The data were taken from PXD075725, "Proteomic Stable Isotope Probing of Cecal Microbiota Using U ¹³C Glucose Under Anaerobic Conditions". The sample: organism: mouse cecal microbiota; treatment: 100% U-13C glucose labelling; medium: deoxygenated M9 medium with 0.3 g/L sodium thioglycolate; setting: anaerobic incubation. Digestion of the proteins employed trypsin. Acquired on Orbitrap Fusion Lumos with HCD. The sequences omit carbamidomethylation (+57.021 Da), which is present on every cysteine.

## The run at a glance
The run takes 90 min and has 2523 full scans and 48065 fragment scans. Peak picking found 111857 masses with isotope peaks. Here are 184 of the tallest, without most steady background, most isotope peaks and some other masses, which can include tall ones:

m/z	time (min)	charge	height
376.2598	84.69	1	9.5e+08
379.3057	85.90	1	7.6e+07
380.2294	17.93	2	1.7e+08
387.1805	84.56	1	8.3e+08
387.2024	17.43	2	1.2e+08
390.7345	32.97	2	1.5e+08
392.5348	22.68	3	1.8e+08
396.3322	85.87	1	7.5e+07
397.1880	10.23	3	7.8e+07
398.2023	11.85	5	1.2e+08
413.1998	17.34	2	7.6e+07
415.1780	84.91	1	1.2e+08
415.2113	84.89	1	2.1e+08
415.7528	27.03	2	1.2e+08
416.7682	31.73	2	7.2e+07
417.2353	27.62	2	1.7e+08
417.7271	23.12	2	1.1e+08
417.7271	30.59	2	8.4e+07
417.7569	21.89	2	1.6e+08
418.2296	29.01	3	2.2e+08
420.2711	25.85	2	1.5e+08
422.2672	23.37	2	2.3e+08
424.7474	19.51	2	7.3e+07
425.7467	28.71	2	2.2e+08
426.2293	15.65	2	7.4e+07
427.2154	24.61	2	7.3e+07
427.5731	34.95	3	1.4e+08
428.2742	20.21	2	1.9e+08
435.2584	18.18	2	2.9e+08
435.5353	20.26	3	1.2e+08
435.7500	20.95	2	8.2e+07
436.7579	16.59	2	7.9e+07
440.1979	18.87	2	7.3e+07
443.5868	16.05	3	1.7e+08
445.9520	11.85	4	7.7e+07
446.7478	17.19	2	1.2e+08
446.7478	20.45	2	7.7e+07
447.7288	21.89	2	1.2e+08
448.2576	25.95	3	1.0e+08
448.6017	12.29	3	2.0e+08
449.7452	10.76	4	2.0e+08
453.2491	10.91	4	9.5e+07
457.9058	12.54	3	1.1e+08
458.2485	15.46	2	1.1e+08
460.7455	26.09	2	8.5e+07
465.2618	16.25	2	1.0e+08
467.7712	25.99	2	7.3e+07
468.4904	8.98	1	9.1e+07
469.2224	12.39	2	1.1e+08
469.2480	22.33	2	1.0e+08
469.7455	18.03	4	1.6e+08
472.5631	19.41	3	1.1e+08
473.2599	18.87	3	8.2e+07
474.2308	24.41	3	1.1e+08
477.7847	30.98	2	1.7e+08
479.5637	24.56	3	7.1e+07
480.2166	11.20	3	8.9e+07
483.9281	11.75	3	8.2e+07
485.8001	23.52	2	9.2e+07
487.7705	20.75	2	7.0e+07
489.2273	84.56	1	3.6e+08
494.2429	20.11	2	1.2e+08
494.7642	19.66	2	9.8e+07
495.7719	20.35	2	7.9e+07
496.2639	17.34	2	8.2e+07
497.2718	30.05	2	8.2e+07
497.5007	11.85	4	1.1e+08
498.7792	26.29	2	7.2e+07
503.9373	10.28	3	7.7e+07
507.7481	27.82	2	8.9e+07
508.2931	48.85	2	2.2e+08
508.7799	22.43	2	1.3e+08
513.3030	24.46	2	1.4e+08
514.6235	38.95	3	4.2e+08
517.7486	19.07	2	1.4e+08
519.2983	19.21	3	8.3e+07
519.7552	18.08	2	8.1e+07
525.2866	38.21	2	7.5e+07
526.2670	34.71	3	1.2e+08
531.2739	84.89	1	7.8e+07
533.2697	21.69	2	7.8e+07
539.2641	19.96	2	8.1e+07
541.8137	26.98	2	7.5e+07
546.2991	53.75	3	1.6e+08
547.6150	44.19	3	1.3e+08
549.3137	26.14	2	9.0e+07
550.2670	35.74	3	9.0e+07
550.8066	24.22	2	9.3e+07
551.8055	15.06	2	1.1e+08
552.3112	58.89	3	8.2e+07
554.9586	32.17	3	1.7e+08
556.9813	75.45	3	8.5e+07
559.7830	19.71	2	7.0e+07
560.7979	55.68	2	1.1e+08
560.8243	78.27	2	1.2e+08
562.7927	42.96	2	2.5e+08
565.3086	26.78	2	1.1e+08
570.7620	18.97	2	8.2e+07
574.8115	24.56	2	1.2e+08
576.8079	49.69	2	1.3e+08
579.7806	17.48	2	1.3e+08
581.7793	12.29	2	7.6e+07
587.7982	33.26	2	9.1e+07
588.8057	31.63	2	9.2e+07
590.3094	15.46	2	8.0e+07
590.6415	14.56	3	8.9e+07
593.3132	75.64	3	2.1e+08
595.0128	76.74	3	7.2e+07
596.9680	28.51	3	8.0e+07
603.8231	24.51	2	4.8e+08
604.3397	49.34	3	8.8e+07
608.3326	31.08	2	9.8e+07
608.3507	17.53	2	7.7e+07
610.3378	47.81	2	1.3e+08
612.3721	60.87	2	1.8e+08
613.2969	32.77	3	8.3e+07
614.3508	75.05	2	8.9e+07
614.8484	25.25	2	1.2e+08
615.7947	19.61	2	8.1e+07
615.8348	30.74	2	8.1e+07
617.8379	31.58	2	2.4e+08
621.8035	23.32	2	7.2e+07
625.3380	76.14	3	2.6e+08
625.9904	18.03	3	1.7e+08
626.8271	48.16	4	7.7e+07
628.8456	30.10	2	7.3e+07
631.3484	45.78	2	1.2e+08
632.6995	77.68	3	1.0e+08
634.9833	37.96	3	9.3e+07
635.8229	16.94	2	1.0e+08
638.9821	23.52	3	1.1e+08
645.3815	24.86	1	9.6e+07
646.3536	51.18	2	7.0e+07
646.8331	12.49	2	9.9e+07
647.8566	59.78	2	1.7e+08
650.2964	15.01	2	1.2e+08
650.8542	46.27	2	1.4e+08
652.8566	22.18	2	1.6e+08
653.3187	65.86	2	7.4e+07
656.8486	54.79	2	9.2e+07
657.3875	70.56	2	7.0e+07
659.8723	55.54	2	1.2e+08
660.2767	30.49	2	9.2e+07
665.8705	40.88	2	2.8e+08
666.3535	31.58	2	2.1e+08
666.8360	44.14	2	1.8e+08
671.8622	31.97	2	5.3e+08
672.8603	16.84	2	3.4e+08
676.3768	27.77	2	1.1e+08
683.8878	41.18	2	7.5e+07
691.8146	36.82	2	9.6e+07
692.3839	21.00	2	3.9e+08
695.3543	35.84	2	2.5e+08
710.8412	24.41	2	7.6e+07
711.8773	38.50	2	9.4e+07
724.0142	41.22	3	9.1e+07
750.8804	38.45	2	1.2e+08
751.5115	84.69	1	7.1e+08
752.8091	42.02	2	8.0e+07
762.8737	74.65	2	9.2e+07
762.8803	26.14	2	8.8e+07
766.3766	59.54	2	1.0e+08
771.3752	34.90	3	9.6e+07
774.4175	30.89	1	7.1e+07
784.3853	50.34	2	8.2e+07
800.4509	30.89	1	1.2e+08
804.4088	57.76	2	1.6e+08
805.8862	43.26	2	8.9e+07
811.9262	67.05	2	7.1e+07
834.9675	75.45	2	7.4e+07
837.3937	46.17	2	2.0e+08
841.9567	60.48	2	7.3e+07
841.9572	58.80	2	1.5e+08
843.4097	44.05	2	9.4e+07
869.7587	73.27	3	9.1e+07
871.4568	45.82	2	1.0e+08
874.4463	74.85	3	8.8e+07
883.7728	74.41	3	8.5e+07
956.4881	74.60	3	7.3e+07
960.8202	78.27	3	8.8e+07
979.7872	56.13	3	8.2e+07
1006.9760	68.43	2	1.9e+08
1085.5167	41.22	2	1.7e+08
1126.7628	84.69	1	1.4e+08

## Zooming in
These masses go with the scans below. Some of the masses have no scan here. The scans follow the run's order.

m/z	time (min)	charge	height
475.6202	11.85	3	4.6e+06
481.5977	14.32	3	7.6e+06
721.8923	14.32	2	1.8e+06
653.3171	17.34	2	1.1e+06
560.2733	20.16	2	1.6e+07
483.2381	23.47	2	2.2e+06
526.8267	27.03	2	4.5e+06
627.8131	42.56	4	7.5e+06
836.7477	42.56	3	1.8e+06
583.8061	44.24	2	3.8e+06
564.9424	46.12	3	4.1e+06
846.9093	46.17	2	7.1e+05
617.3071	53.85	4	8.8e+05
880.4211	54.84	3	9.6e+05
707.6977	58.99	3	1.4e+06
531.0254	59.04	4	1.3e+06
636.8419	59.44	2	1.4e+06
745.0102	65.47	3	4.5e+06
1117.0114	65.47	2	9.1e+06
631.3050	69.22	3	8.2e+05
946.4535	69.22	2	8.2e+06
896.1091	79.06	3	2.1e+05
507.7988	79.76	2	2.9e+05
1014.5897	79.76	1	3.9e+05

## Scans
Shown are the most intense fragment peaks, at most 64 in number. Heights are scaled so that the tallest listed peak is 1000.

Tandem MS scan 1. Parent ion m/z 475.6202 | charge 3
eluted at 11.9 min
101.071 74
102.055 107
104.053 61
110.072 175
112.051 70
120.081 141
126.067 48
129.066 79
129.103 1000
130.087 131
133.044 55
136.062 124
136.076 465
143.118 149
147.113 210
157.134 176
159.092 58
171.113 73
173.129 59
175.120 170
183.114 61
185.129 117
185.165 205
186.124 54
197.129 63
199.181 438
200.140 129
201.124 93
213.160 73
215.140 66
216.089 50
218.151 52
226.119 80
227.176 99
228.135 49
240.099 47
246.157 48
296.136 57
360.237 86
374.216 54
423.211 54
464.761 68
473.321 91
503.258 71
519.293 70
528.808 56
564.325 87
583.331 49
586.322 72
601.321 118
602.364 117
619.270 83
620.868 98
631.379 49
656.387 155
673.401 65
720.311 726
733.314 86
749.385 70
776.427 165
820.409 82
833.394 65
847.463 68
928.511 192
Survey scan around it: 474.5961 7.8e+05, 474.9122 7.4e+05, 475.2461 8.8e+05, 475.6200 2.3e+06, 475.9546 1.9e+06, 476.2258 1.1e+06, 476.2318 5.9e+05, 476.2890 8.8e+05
Annotated peaks: nothing assigned
What it could be: none found

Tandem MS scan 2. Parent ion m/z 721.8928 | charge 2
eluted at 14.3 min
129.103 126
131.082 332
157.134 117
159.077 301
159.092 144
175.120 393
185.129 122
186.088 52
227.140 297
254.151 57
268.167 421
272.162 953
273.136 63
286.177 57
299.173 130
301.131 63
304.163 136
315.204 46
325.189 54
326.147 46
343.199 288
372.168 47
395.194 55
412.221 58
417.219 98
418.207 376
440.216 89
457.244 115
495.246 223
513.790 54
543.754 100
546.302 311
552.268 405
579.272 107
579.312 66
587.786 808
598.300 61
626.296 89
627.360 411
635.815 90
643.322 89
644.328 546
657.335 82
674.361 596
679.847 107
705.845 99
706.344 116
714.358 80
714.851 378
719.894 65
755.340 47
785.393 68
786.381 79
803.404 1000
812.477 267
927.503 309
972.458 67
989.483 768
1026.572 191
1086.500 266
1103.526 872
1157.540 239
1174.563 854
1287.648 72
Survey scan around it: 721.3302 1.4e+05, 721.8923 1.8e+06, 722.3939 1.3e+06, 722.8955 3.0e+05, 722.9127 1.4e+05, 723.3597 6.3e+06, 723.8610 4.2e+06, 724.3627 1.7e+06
Annotated peaks:
ion	m/z
y1 +R	175.120
y5	627.360
y7 +GK	812.477
y8 +D	927.503
y9 +V	1026.572
y9++	513.790
y10++ +M	579.312
b3 +ATI	286.177
b4 +M	417.219
b9++	457.244
b3-H2O	268.167
What it could be: {"ATIMVDGKPQQVR": 0.98}

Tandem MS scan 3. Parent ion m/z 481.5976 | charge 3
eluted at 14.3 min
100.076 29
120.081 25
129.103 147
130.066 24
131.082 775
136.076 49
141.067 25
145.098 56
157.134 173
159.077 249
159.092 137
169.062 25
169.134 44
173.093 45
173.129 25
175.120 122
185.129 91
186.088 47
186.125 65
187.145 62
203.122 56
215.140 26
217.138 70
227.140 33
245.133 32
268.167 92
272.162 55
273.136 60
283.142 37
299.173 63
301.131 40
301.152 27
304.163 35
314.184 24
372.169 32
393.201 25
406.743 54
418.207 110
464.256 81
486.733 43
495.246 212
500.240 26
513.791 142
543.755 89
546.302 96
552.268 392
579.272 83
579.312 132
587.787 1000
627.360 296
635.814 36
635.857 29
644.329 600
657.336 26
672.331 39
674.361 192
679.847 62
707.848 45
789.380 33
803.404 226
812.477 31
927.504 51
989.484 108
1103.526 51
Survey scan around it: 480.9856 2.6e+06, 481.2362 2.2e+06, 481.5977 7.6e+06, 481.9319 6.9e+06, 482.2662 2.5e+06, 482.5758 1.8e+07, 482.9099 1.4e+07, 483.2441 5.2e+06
The same neutral mass as scan 2, at another charge and at about the same time. Recurring here: scan 2's y1, y5, y7, y8, y9++ and y10++.
Annotated peaks:
ion	m/z
y1 +R	175.120
y5	627.360
y5++	314.184
y7 +GK	812.477
y7++	406.743
y8 +D	927.504
y8++	464.256
y9++ +V	513.791
y10++ +M	579.312
y11++ +I	635.857
b2 +AT	173.093
b3-H2O	268.167
a2	145.098
What it could be: {"ATIMVDGKPQQVR": 0.99}
Another precursor seems to contribute: SAIANWEQKNER (3+), giving b2 159.077, b3 272.162, y2 304.163, y3 418.207, y4 546.302, y5 674.361, y6 803.404, y7 989.484, y8 1103.526

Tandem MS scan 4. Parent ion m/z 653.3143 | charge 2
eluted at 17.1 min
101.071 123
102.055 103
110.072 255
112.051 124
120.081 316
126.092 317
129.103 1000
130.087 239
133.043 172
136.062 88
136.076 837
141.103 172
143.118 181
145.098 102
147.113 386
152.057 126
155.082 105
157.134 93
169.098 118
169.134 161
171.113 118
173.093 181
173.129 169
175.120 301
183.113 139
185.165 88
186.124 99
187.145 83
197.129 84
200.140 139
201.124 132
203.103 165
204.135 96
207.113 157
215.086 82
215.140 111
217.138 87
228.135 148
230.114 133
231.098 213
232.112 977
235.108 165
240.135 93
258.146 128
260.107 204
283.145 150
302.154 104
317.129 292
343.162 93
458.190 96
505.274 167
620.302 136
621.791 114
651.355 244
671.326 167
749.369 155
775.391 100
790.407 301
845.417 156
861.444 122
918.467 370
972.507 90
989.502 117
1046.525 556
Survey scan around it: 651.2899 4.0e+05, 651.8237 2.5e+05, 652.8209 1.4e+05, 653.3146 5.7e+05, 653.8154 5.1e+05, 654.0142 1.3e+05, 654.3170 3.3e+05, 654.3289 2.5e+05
Annotated peaks:
ion	m/z
y1 +R	175.120
y5	505.274
y6 +D	620.302
y8 +GL	790.407
y9 +A	861.444
y10 +G	918.467
y11 +A	989.502
y12 +G	1046.525
b2 +CV	260.107
b3 +G	317.129
a1	133.043
a2	232.112
VGA internal	228.135
What it could be: {"CVGAGAGLDSSGVR": 0.99}

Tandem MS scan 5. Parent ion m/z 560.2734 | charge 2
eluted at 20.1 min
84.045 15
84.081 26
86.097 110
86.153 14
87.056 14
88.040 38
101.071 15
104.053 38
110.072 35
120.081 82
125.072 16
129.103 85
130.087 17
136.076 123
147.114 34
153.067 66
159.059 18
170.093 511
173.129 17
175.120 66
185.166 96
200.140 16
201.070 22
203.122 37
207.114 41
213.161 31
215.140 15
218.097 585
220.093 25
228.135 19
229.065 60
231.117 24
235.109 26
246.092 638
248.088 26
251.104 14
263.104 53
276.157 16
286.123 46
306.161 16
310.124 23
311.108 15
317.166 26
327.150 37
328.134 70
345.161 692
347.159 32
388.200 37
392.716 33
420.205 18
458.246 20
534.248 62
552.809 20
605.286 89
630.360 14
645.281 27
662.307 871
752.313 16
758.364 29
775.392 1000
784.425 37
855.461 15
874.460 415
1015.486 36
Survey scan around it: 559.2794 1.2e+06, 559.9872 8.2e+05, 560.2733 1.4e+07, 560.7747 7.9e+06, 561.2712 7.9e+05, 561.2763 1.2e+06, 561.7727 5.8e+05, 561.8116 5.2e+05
Annotated peaks:
ion	m/z
y1 +R	175.120
y2 +M	306.161
y3 +N	420.205
y4 +N	534.248
y5 +A	605.286
y6 +G	662.307
y7 +I	775.392
y7++	388.200
y8 +V	874.460
b2 +NM	246.092
b3 +V	345.161
b4 +I	458.246
y6-NH3	645.281
y7-NH3	758.364
b2-NH3	229.065
b3-H2O	327.150
b3-NH3	328.134
a1	87.056
a2	218.097
a3	317.166
VI-CO internal	185.166
MV-CO internal	203.122
VI internal	213.161
MV internal	231.117
imm. L/I	86.097
imm. M	104.053
What it could be: {"NMVIGANNMR": 0.99}

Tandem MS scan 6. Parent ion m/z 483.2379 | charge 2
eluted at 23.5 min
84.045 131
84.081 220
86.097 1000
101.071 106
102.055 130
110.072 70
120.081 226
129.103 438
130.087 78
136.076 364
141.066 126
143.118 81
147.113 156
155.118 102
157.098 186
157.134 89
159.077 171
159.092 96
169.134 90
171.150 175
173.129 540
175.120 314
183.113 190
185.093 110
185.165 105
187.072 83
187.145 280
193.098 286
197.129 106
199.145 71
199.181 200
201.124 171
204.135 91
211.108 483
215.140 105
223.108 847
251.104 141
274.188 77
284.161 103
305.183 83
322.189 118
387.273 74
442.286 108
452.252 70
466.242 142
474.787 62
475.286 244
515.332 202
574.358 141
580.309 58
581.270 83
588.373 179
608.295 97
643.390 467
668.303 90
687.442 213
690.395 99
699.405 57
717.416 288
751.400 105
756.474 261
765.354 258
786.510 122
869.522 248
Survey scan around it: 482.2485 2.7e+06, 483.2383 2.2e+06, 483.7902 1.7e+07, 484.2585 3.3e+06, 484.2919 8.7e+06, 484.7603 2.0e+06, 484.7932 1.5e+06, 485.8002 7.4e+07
Annotated peaks:
ion	m/z
y1 +R	175.120
y2 +F	322.189
y6	765.354
b2 +TV	201.124
b2-H2O	183.113
a2	173.129
imm. F	120.081
What it could be: {"TVDVNDFR": 0.85, "anything else": 0.15}

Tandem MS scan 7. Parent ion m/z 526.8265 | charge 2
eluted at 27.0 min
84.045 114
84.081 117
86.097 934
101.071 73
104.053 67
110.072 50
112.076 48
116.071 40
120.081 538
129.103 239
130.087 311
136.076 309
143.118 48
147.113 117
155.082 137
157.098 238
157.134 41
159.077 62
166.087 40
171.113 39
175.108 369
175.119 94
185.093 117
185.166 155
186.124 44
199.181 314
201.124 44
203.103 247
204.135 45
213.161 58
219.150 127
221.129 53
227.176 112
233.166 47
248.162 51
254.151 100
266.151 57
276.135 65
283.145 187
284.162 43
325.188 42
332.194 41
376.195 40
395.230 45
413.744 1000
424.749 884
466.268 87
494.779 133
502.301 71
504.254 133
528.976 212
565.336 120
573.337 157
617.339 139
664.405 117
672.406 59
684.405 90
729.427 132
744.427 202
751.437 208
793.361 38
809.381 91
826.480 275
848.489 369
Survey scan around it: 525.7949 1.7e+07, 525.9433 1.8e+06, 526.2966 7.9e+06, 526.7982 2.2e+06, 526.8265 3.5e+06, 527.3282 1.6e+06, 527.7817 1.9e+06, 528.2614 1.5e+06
Annotated peaks:
ion	m/z
y1 +K	147.113
y2 +G	204.135
y3 +Q	332.194
y5 +AV	502.301
y6 +A	573.337
y7 +V	672.406
y8 +G	729.427
y9 +P	826.480
y9++	413.744
b2 +IL	227.176
y1-H2O	129.103
y1-NH3	130.087
y2-H2O	186.124
a2	199.181
PGV internal	254.151
PGVA internal	325.188
imm. Q-NH3	84.045
imm. K-NH3	84.081
imm. L/I	86.097
imm. Q	101.071
What it could be: {"ILPGVAAVQGK": 0.99}

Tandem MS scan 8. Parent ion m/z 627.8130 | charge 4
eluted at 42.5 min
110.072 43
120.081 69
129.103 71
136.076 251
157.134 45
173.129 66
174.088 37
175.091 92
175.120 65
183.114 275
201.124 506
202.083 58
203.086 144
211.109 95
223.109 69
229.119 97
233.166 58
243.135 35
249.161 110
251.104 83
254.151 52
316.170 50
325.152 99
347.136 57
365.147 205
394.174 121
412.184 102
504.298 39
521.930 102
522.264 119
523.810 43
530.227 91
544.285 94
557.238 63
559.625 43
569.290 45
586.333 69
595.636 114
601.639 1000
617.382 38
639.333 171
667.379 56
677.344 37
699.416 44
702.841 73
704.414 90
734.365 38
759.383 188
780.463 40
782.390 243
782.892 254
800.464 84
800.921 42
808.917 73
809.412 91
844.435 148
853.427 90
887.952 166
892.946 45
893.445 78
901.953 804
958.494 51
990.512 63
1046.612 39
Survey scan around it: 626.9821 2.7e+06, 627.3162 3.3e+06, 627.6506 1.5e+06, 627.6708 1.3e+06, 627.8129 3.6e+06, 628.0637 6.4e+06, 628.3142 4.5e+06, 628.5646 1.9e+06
Annotated peaks:
ion	m/z
y1 +R	175.120
y4 +VMV	504.298
y5 +I	617.382
y6 +S	704.414
y15++	853.427
y15+++	569.290
y16++ +P	901.953
y16+++	601.639
y17++ +I	958.494
y17+++	639.333
b2 +EV	229.119
y16-H2O++	892.946
y16-NH3++	893.445
b2-H2O	211.109
b3-H2O	325.152
b4-H2O	412.184
a2	201.124
NS-CO internal	174.088
NS internal	202.083
SY-CO internal	223.109
SY internal	251.104
NSY-H2O internal	347.136
NSY internal	365.147
imm. H	110.072
imm. Y	136.076
What it could be: {"EVNSYIPGEGHNLQEHSIVMVR": 0.90}

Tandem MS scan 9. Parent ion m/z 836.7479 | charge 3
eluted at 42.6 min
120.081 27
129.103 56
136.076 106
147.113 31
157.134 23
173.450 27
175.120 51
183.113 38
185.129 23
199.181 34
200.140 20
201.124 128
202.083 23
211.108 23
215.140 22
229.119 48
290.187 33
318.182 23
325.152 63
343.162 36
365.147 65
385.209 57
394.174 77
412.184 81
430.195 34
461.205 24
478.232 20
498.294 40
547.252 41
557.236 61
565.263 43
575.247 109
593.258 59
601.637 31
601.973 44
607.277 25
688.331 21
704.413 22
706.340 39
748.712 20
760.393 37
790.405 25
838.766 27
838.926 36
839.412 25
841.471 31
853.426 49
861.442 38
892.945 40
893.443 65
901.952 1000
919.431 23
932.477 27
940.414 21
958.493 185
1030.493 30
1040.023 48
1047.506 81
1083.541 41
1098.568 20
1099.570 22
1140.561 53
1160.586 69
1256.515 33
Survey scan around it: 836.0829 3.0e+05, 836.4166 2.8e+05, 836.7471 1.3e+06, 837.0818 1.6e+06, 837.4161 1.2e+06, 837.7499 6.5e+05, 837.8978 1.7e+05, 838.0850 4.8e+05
Same neutral mass as scan 8, at another charge and at about the same time. Recurring here: scan 8's b2, y1, y6, y15++, y16++ and y17++.
Annotated peaks:
ion	m/z
y1 +R	175.120
y6	704.413
y7 +H	841.471
y9 +QE	1098.568
y13++	760.393
y15++ +GE	853.426
y16++ +P	901.952
y17++ +I	958.493
y18++ +Y	1040.023
y19++ +S	1083.541
y20++ +N	1140.561
b2 +EV	229.119
b3 +N	343.162
b4 +S	430.195
b5 +Y	593.258
b6 +I	706.340
y16-H2O++	892.945
y16-NH3++	893.443
b2-H2O	211.108
b3-H2O	325.152
b4-H2O	412.184
b5-H2O	575.247
b6-H2O	688.331
a2	201.124
a5	565.263
NS internal	202.083
NSY internal	365.147
NSYI internal	478.232
imm. Y	136.076
y9 iso1	1099.570
What it could be: {"EVNSYIPGEGHNLQEHSIVMVR": 0.99}

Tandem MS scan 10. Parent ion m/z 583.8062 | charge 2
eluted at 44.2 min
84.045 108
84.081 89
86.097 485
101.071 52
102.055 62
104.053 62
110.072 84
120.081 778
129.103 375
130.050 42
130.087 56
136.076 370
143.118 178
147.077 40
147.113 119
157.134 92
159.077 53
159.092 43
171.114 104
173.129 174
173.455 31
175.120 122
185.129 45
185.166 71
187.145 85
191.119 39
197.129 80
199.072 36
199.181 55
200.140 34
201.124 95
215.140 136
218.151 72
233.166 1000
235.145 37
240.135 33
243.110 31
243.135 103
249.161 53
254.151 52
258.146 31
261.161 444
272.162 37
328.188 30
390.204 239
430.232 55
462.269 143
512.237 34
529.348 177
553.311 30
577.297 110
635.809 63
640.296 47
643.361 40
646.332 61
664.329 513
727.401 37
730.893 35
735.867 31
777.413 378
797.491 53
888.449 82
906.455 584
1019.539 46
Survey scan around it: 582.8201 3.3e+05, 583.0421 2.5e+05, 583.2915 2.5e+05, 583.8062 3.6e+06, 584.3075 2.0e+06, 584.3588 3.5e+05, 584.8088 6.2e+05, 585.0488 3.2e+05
Annotated peaks:
ion	m/z
y1 +R	175.120
y4 +SSL	462.269
y5 +D	577.297
y6 +S	664.329
y7 +I	777.413
y8 +E	906.455
y9 +L	1019.539
b2 +FL	261.161
b3 +E	390.204
y8-H2O	888.449
a2	233.166
IS-CO internal	173.129
IS internal	201.124
LE-CO internal	215.140
LE internal	243.135
imm. E-H2O	84.045
imm. L/I	86.097
imm. E	102.055
imm. F	120.081
What it could be: {"FLEISDSSLR": 0.99}

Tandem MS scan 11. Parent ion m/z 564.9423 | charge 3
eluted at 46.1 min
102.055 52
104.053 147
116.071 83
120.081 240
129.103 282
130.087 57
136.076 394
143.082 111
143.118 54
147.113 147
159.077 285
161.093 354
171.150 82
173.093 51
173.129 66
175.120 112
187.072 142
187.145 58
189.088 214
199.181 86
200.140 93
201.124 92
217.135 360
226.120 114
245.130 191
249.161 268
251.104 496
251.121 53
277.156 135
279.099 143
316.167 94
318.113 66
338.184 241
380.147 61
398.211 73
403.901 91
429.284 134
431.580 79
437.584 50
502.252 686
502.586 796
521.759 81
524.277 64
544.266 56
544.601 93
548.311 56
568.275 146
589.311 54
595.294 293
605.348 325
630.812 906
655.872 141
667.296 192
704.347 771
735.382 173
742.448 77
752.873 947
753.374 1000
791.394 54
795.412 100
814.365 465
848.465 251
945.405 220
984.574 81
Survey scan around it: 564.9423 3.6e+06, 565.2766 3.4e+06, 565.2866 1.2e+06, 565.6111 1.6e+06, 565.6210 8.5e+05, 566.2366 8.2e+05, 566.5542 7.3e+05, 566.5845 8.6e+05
Annotated peaks:
ion	m/z
y1 +R	175.120
y2 +Y	338.184
y8++	521.759
y9++ +F	595.294
y10++ +A	630.812
y11++ +F	704.347
y12++ +P	752.873
y12+++	502.252
b2 +TS	189.088
y5-NH3	753.374
a2	161.093
TG internal	159.077
PF-CO internal	217.135
PF internal	245.130
PFA internal	316.167
imm. E	102.055
imm. F	120.081
imm. Y	136.076
y12+++ iso1	502.586
What it could be: {"TSPFAFTGNRFEYR": 0.99}

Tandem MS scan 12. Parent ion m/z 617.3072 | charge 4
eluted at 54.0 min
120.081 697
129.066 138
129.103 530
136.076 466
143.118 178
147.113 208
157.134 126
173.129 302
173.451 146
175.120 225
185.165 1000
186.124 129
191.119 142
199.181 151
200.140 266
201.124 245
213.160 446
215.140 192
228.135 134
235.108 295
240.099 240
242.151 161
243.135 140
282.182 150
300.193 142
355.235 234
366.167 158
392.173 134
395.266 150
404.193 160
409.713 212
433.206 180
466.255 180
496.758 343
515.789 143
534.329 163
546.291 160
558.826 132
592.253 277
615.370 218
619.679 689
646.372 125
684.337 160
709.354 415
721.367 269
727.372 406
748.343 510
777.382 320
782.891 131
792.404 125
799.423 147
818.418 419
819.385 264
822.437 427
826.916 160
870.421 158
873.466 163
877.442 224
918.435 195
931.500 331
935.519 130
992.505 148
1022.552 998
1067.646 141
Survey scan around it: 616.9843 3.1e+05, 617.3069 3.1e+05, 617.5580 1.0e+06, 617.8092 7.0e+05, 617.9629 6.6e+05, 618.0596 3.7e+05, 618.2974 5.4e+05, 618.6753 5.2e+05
Annotated peaks:
ion	m/z
y1 +K	147.113
y14++	777.382
y15++ +V	826.916
y16++ +T	877.442
y1-H2O	129.103
y2-H2O	200.140
y2-NH3	201.124
b2-H2O	240.099
What it could be: {"EQLENVTVADALKHPNWDMGAK": 0.60, "anything else": 0.40}
Another precursor seems to contribute: LVSILYIGDNK (2+), giving b2 213.160, b3 300.193, y4 433.206, y5 546.291, y6 709.354, y7 822.437, y8 935.519, y9 1022.552

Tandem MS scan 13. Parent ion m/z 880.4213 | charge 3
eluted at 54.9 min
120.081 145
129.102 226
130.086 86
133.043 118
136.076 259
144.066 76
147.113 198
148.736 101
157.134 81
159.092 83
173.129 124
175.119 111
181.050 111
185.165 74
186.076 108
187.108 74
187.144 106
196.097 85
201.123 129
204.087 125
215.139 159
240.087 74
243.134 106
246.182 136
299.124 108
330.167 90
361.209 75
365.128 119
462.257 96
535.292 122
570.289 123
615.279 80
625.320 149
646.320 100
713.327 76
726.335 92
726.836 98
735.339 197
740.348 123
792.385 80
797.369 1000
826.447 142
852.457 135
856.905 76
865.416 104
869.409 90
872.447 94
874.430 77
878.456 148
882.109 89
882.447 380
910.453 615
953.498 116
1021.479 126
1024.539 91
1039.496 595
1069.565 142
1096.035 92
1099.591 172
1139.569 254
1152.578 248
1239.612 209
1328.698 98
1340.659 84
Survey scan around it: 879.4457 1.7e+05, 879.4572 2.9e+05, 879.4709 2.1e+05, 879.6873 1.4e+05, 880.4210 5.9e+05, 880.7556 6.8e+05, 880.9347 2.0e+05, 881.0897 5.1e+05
Annotated peaks:
ion	m/z
y1 +K	147.113
y2 +V	246.182
y3 +D	361.209
y4 +T	462.257
y5 +Y	625.320
y6 +D	740.348
y7 +G	797.369
y8 +I	910.453
y9 +E	1039.496
y10 +L	1152.578
y11 +S	1239.612
y12 +T	1340.659
b2 +VS	187.108
b9	852.457
b10 +T	953.498
b11 +A	1024.539
b12 +D	1139.569
b12++	570.289
b17++	865.416
y1-H2O	129.102
y1-NH3	130.086
y9-H2O	1021.479
b15-H2O++	735.339
SL-CO internal	173.129
LT-CO internal	187.144
SL internal	201.123
LT internal	215.139
LE internal	243.134
SLE internal	330.167
imm. C(cam)	133.043
imm. Y	136.076
What it could be: {"VSSALHSGLTADCTSLEIGDYTDVK": 0.99}

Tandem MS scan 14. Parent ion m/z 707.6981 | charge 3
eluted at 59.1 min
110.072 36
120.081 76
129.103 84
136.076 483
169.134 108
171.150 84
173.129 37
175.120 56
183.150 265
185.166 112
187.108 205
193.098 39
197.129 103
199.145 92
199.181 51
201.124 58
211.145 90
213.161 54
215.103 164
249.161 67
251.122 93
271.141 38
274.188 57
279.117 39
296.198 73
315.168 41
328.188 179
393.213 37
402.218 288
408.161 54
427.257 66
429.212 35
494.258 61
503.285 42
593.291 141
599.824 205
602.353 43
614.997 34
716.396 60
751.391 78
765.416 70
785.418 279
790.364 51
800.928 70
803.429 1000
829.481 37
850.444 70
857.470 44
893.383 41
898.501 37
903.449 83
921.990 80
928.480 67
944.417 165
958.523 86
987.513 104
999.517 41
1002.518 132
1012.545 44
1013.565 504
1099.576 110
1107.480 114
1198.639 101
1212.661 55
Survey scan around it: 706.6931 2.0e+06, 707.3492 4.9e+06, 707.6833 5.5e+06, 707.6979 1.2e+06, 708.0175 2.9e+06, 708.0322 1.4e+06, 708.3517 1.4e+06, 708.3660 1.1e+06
Annotated peaks:
ion	m/z
y1 +R	175.120
y7	850.444
y8 +H	987.513
y8++	494.258
y13++	751.391
y14++ +V	800.928
y15++ +I	857.470
y16++ +E	921.990
y16+++	614.997
b2 +FM	279.117
b3 +E	408.161
a2	251.122
imm. H	110.072
imm. F	120.081
imm. Y	136.076
What it could be: {"FMEIVKDSLAHGENVYLR": 0.90}

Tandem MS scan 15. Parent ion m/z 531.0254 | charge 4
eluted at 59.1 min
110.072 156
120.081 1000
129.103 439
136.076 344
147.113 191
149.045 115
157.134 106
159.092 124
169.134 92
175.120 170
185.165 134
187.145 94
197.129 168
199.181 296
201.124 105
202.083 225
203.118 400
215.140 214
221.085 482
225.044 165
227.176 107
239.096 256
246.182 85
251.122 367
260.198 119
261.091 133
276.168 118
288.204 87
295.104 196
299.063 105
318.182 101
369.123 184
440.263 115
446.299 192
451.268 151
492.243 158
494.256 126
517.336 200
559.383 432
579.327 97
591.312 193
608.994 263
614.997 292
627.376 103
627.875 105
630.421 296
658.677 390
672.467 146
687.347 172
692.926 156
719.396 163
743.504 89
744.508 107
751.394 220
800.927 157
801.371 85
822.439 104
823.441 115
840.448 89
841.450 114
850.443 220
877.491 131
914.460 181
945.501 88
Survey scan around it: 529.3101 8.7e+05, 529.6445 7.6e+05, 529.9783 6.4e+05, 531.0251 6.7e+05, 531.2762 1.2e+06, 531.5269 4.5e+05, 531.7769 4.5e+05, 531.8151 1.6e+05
Same neutral mass as scan 14, in a different charge state and at about the same time. Recurring here: scan 14's y1, y7, y8++, y13++, y14++ and y16+++.
Annotated peaks:
ion	m/z
y1 +R	175.120
y2 +L	288.204
y3 +Y	451.268
y7	850.443
y8++ +H	494.256
y12++	687.347
y13++ +K	751.394
y14++ +V	800.927
y16+++ +EI	614.997
y17+++ +M	658.677
a2	251.122
imm. H	110.072
imm. F	120.081
imm. Y	136.076
What it could be: {"FMEIVKDSLAHGENVYLR": 0.99}

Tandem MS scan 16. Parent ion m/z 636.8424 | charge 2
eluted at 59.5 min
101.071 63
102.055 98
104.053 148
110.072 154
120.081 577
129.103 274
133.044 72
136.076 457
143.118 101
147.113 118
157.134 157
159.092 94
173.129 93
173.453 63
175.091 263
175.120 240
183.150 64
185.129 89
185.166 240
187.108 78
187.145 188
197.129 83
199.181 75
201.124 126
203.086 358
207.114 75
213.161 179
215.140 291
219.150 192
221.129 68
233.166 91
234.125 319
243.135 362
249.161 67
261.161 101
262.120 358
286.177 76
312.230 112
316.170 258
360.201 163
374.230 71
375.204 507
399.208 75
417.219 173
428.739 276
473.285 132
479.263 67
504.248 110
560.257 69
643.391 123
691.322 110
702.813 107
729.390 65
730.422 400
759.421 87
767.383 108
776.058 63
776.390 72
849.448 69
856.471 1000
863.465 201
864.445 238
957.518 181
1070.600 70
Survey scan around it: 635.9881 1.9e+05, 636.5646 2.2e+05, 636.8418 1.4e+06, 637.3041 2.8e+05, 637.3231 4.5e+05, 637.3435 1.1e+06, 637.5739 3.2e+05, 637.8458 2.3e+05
Annotated peaks:
ion	m/z
y1 +R	175.120
y6	759.421
y7 +P	856.471
y7++	428.739
y8 +T	957.518
y8++	479.263
y9 +L	1070.600
b2 +MA	203.086
b3 +L	316.170
b4 +T	417.219
b4-H2O	399.208
a2	175.091
ALT internal	286.177
imm. E	102.055
imm. M	104.053
imm. W	159.092
What it could be: {"MALTPGVEWIR": 0.80, "anything else": 0.20}

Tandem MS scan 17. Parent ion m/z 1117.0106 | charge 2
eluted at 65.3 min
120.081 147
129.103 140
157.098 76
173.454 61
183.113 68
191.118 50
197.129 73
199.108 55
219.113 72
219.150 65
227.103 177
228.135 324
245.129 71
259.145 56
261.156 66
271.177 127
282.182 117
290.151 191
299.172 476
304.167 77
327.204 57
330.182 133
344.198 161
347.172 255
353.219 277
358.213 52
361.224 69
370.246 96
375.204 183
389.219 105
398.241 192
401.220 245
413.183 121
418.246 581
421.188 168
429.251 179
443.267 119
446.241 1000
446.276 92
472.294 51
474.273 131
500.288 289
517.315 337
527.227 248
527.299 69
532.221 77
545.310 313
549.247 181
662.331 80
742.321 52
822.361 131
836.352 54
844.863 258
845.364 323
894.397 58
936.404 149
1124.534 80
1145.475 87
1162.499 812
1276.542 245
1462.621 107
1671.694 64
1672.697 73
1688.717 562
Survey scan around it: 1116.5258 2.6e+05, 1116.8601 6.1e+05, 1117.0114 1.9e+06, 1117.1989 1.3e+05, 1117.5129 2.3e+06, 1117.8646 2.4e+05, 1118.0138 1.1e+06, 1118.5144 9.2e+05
Annotated peaks:
ion	m/z
y2 +NK	261.156
y3 +C	421.188
y4 +Q	549.247
y5 +I	662.331
y6 +C	822.361
y7 +N	936.404
y9 +PE	1162.499
y10 +N	1276.542
y11 +W	1462.621
y13 +PE	1688.717
y13++	844.863
y14++ +V	894.397
b2 +GV	157.098
b3 +A	228.135
b4 +A	299.172
b5 +F	446.241
b6 +V	545.310
y4-NH3	532.221
y9-NH3	1145.475
y13-NH3	1671.694
y13-NH3++	836.352
b6-H2O	527.299
a2	129.103
a4	271.177
a5	418.246
a6	517.315
AF-CO internal	191.118
VP internal	197.129
PE-CO internal	199.108
AF internal	219.113
PE internal	227.103
AAF internal	290.151
FVP internal	344.198
VAAF internal	389.219
PEW internal	413.183
PEWN internal	527.227
PENCIQ internal	742.321
imm. F	120.081
y13++ iso1	845.364
y13-NH3 iso1	1672.697
What it could be: {"GVAAFVPEWNPENCIQCNK": 0.99}

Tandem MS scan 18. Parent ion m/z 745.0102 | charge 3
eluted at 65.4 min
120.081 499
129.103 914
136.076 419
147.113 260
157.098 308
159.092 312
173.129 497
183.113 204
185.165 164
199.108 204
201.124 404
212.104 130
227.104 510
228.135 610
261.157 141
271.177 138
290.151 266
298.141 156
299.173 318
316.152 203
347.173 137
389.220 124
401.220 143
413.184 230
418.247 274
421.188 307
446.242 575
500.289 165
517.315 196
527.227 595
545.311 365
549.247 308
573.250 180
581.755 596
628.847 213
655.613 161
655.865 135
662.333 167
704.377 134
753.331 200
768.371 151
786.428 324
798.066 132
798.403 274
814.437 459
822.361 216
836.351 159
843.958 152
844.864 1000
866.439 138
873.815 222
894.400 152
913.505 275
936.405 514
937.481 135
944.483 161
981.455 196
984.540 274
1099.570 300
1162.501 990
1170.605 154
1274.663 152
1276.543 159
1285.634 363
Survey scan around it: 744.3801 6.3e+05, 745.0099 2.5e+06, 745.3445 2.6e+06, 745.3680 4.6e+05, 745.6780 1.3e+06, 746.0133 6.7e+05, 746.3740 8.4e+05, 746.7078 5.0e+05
The same neutral mass as scan 17, in a different charge state and at about the same time. The peaks in common include that scan's y4, y5, y6, y7, y9, y10, y13++ and y14++.
Annotated peaks:
ion	m/z
y1 +K	147.113
y2 +N	261.157
y3 +C	421.188
y4 +Q	549.247
y5 +I	662.333
y6 +C	822.361
y7 +N	936.405
y9 +PE	1162.501
y9++	581.755
y10 +N	1276.543
y13++ +PEW	844.864
y14++ +V	894.400
b2 +GV	157.098
b3 +A	228.135
b4 +A	299.173
b5 +F	446.242
b6 +V	545.311
y13-NH3++	836.351
a2	129.103
a4	271.177
a5	418.247
a6	517.315
PE-CO internal	199.108
NP internal	212.104
PE internal	227.104
AAF internal	290.151
VAAF internal	389.220
PEW internal	413.184
PEWN internal	527.227
imm. F	120.081
imm. W	159.092
What it could be: {"GVAAFVPEWNPENCIQCNK": 0.99}

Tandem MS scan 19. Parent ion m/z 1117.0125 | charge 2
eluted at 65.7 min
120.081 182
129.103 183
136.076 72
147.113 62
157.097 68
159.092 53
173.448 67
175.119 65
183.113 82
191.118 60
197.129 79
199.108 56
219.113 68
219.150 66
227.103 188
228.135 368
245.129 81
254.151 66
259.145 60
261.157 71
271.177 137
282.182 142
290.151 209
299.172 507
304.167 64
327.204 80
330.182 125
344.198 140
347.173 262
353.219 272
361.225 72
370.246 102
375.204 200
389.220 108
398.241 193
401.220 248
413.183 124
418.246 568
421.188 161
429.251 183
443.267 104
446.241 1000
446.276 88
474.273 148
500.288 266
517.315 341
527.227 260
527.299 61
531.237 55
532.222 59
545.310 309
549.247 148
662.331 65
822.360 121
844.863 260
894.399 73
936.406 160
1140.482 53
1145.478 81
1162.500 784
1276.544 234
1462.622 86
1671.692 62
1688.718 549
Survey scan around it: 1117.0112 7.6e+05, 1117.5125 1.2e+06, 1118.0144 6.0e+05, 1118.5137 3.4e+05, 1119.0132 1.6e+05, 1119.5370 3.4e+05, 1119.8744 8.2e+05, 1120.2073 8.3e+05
The same neutral mass as scan 18, at another charge and at about the same time. Recurring here: that scan's y4, y5, y6, y7, y9, y10, y13++ and y14++.
Annotated peaks:
ion	m/z
y1 +K	147.113
y2 +N	261.157
y3 +C	421.188
y4 +Q	549.247
y5 +I	662.331
y6 +C	822.360
y7 +N	936.406
y9 +PE	1162.500
y10 +N	1276.544
y11 +W	1462.622
y13 +PE	1688.718
y13++	844.863
y14++ +V	894.399
b2 +GV	157.097
b3 +A	228.135
b4 +A	299.172
b5 +F	446.241
b6 +V	545.310
y4-H2O	531.237
y4-NH3	532.222
y9-NH3	1145.478
y13-NH3	1671.692
b6-H2O	527.299
a2	129.103
a4	271.177
a5	418.246
a6	517.315
AF-CO internal	191.118
VP internal	197.129
PE-CO internal	199.108
AF internal	219.113
PE internal	227.103
AAF internal	290.151
FVP internal	344.198
VAAF internal	389.220
PEW internal	413.183
PEWN internal	527.227
imm. F	120.081
imm. W	159.092
What it could be: {"GVAAFVPEWNPENCIQCNK": 0.99}

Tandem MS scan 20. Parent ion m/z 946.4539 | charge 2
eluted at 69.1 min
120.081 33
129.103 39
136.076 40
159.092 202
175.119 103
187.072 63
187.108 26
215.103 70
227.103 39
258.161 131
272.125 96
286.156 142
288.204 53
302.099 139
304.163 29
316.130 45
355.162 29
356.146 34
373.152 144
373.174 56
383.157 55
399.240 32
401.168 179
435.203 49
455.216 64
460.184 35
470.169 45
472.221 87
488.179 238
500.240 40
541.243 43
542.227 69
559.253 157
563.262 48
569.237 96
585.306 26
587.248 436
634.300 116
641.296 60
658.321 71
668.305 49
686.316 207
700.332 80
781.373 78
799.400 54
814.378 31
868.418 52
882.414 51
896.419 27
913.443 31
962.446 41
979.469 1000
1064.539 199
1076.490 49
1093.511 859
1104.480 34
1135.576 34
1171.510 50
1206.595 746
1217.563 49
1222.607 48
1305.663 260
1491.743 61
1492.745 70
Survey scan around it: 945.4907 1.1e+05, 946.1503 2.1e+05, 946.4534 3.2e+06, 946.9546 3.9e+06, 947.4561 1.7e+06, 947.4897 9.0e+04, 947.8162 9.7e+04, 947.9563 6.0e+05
Annotated peaks:
ion	m/z
y1 +R	175.119
y2 +E	304.163
y3 +M	435.203
y4 +Q	563.262
y5 +A	634.300
y6 +F	781.373
y7 +T	882.414
y8 +P	979.469
y9 +N	1093.511
y10 +I	1206.595
y11 +V	1305.663
y12 +W	1491.743
b2 +VD	215.103
b3 +G	272.125
b4 +E	401.168
b5 +W	587.248
b6 +V	686.316
b7 +I	799.400
b8 +N	913.443
y8-NH3	962.446
y9-NH3	1076.490
b4-H2O	383.157
b5-H2O	569.237
b6-H2O	668.305
b8-NH3	896.419
a2	187.108
a4	373.174
a5	559.253
a6	658.321
GE internal	187.072
WV-CO internal	258.161
WV internal	286.156
DGE internal	302.099
EW internal	316.130
GEW internal	373.152
WVI internal	399.240
AQME internal	460.184
GEWV internal	472.221
DGEW internal	488.179
imm. F	120.081
imm. W	159.092
y12 iso1	1492.745
What it could be: {"VDGEWVINPTFAQMER": 0.99}

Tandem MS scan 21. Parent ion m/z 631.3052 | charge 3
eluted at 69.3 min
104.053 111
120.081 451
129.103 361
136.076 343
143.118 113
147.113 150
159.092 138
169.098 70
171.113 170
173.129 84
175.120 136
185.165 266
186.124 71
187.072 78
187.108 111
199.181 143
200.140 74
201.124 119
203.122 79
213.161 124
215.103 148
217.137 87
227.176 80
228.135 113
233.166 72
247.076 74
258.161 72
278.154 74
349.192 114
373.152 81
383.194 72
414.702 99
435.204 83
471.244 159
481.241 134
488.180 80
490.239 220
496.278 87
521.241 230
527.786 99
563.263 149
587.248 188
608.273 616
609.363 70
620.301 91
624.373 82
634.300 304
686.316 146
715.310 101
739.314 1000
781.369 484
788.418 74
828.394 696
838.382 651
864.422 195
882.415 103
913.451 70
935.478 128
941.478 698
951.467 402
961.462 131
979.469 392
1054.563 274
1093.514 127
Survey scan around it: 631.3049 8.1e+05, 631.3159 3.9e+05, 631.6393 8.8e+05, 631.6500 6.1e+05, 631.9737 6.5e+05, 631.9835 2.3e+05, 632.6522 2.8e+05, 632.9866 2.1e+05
Same neutral mass as scan 20, in a different charge state and at about the same time. Shared peaks include scan 20's y1, y3, y4, y5, y6, y7, y8 and y9.
Annotated peaks:
ion	m/z
y1 +R	175.120
y3 +ME	435.204
y4 +Q	563.263
y5 +A	634.300
y6 +F	781.369
y7 +T	882.415
y8 +P	979.469
y8++	490.239
y9 +N	1093.514
b2 +VD	215.103
b5 +GEW	587.248
b6 +V	686.316
b8 +IN	913.451
y8-H2O	961.462
a2	187.108
GEW internal	373.152
DGEW internal	488.180
imm. M	104.053
imm. F	120.081
imm. W	159.092
What it could be: {"VDGEWVINPTFAQMER": 0.99}
Another precursor seems to contribute: MDAKPGDLILVMSGDAMK (3+), giving y1 147.113, b2 247.076, y2 278.154, y3 349.192, y5 521.241, y6 608.273, b7 715.310, y7 739.314, b8 828.394, y8 838.382, b9 941.478, y9 951.467, b10 1054.563

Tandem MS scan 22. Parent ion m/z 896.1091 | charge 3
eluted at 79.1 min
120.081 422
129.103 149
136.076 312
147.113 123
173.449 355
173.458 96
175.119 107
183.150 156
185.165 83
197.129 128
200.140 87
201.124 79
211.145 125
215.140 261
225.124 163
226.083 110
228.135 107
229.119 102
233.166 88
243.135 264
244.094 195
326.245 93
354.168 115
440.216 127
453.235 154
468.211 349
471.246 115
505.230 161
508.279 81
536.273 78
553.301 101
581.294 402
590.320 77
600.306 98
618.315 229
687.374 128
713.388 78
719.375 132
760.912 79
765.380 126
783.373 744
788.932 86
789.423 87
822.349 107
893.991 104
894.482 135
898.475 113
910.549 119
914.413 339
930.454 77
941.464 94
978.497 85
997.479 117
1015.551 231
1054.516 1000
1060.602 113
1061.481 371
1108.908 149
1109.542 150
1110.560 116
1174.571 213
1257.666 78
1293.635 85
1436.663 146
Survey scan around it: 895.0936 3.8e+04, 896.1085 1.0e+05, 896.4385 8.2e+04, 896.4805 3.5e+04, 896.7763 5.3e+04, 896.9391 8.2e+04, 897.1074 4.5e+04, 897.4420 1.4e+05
Annotated peaks:
ion	m/z
y1 +K	147.113
y9	1015.551
y9++	508.279
y11 +DY	1293.635
b7	822.349
y1-H2O	129.103
y10-NH3++	581.294
imm. F	120.081
imm. Y	136.076
What it could be: {"CEGSFIQPTFIIDYPIEMSPLTK": 0.25, "anything else": 0.75}

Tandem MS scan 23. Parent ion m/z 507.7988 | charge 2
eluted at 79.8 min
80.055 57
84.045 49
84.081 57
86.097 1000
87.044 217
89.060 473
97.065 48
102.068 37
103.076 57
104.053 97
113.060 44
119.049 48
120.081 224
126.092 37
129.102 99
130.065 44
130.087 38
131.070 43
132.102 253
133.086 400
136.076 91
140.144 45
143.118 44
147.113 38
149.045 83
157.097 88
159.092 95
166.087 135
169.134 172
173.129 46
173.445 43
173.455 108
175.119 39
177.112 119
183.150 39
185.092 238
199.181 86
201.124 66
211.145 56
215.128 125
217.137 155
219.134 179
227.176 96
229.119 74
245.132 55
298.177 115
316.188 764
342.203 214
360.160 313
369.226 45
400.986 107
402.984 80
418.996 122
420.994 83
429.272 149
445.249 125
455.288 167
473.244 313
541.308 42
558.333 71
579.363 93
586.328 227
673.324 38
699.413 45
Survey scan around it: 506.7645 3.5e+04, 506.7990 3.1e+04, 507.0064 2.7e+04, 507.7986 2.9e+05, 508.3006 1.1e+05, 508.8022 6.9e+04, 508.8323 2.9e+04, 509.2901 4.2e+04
Annotated peaks:
ion	m/z
y1 +L	132.102
y2 +S	219.134
y3 +P	316.188
y4 +I	429.272
b2 +LM	245.132
b3 +D	360.160
b4 +L	473.244
b5 +I	586.328
b6 +I	699.413
y2-H2O	201.124
y3-H2O	298.177
a2	217.137
a4	445.249
a5	558.333
PS-CO internal	157.097
IP-CO internal	183.150
PS internal	185.092
LI-CO internal	199.181
IP internal	211.145
LI internal	227.176
DL internal	229.119
DLI internal	342.203
DLII internal	455.288
imm. L/I	86.097
imm. M	104.053
What it could be: {"LMDLIIPSL": 0.99}

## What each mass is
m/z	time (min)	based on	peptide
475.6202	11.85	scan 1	unassigned
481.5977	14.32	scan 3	ATIMVDGKPQQVR
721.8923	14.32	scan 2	ATIMVDGKPQQVR
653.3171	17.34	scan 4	CVGAGAGLDSSGVR
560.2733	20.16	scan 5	NMVIGANNMR
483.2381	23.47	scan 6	TVDVNDFR
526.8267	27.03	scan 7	ILPGVAAVQGK
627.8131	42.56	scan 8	EVNSYIPGEGHNLQEHSIVMVR
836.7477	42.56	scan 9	EVNSYIPGEGHNLQEHSIVMVR
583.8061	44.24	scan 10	FLEISDSSLR
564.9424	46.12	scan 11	TSPFAFTGNRFEYR
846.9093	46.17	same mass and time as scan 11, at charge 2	TSPFAFTGNRFEYR
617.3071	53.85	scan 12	EQLENVTVADALKHPNWDMGAK (uncertain)
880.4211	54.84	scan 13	VSSALHSGLTADCTSLEIGDYTDVK
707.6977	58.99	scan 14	FMEIVKDSLAHGENVYLR
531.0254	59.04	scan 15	FMEIVKDSLAHGENVYLR
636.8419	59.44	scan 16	MALTPGVEWIR (uncertain)
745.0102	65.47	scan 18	GVAAFVPEWNPENCIQCNK
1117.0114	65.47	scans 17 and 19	GVAAFVPEWNPENCIQCNK
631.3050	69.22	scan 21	VDGEWVINPTFAQMER
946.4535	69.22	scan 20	VDGEWVINPTFAQMER
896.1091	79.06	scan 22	CEGSFIQPTFIIDYPIEMSPLTK (only a guess)
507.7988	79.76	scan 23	LMDLIIPSL
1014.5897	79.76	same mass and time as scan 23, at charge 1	LMDLIIPSL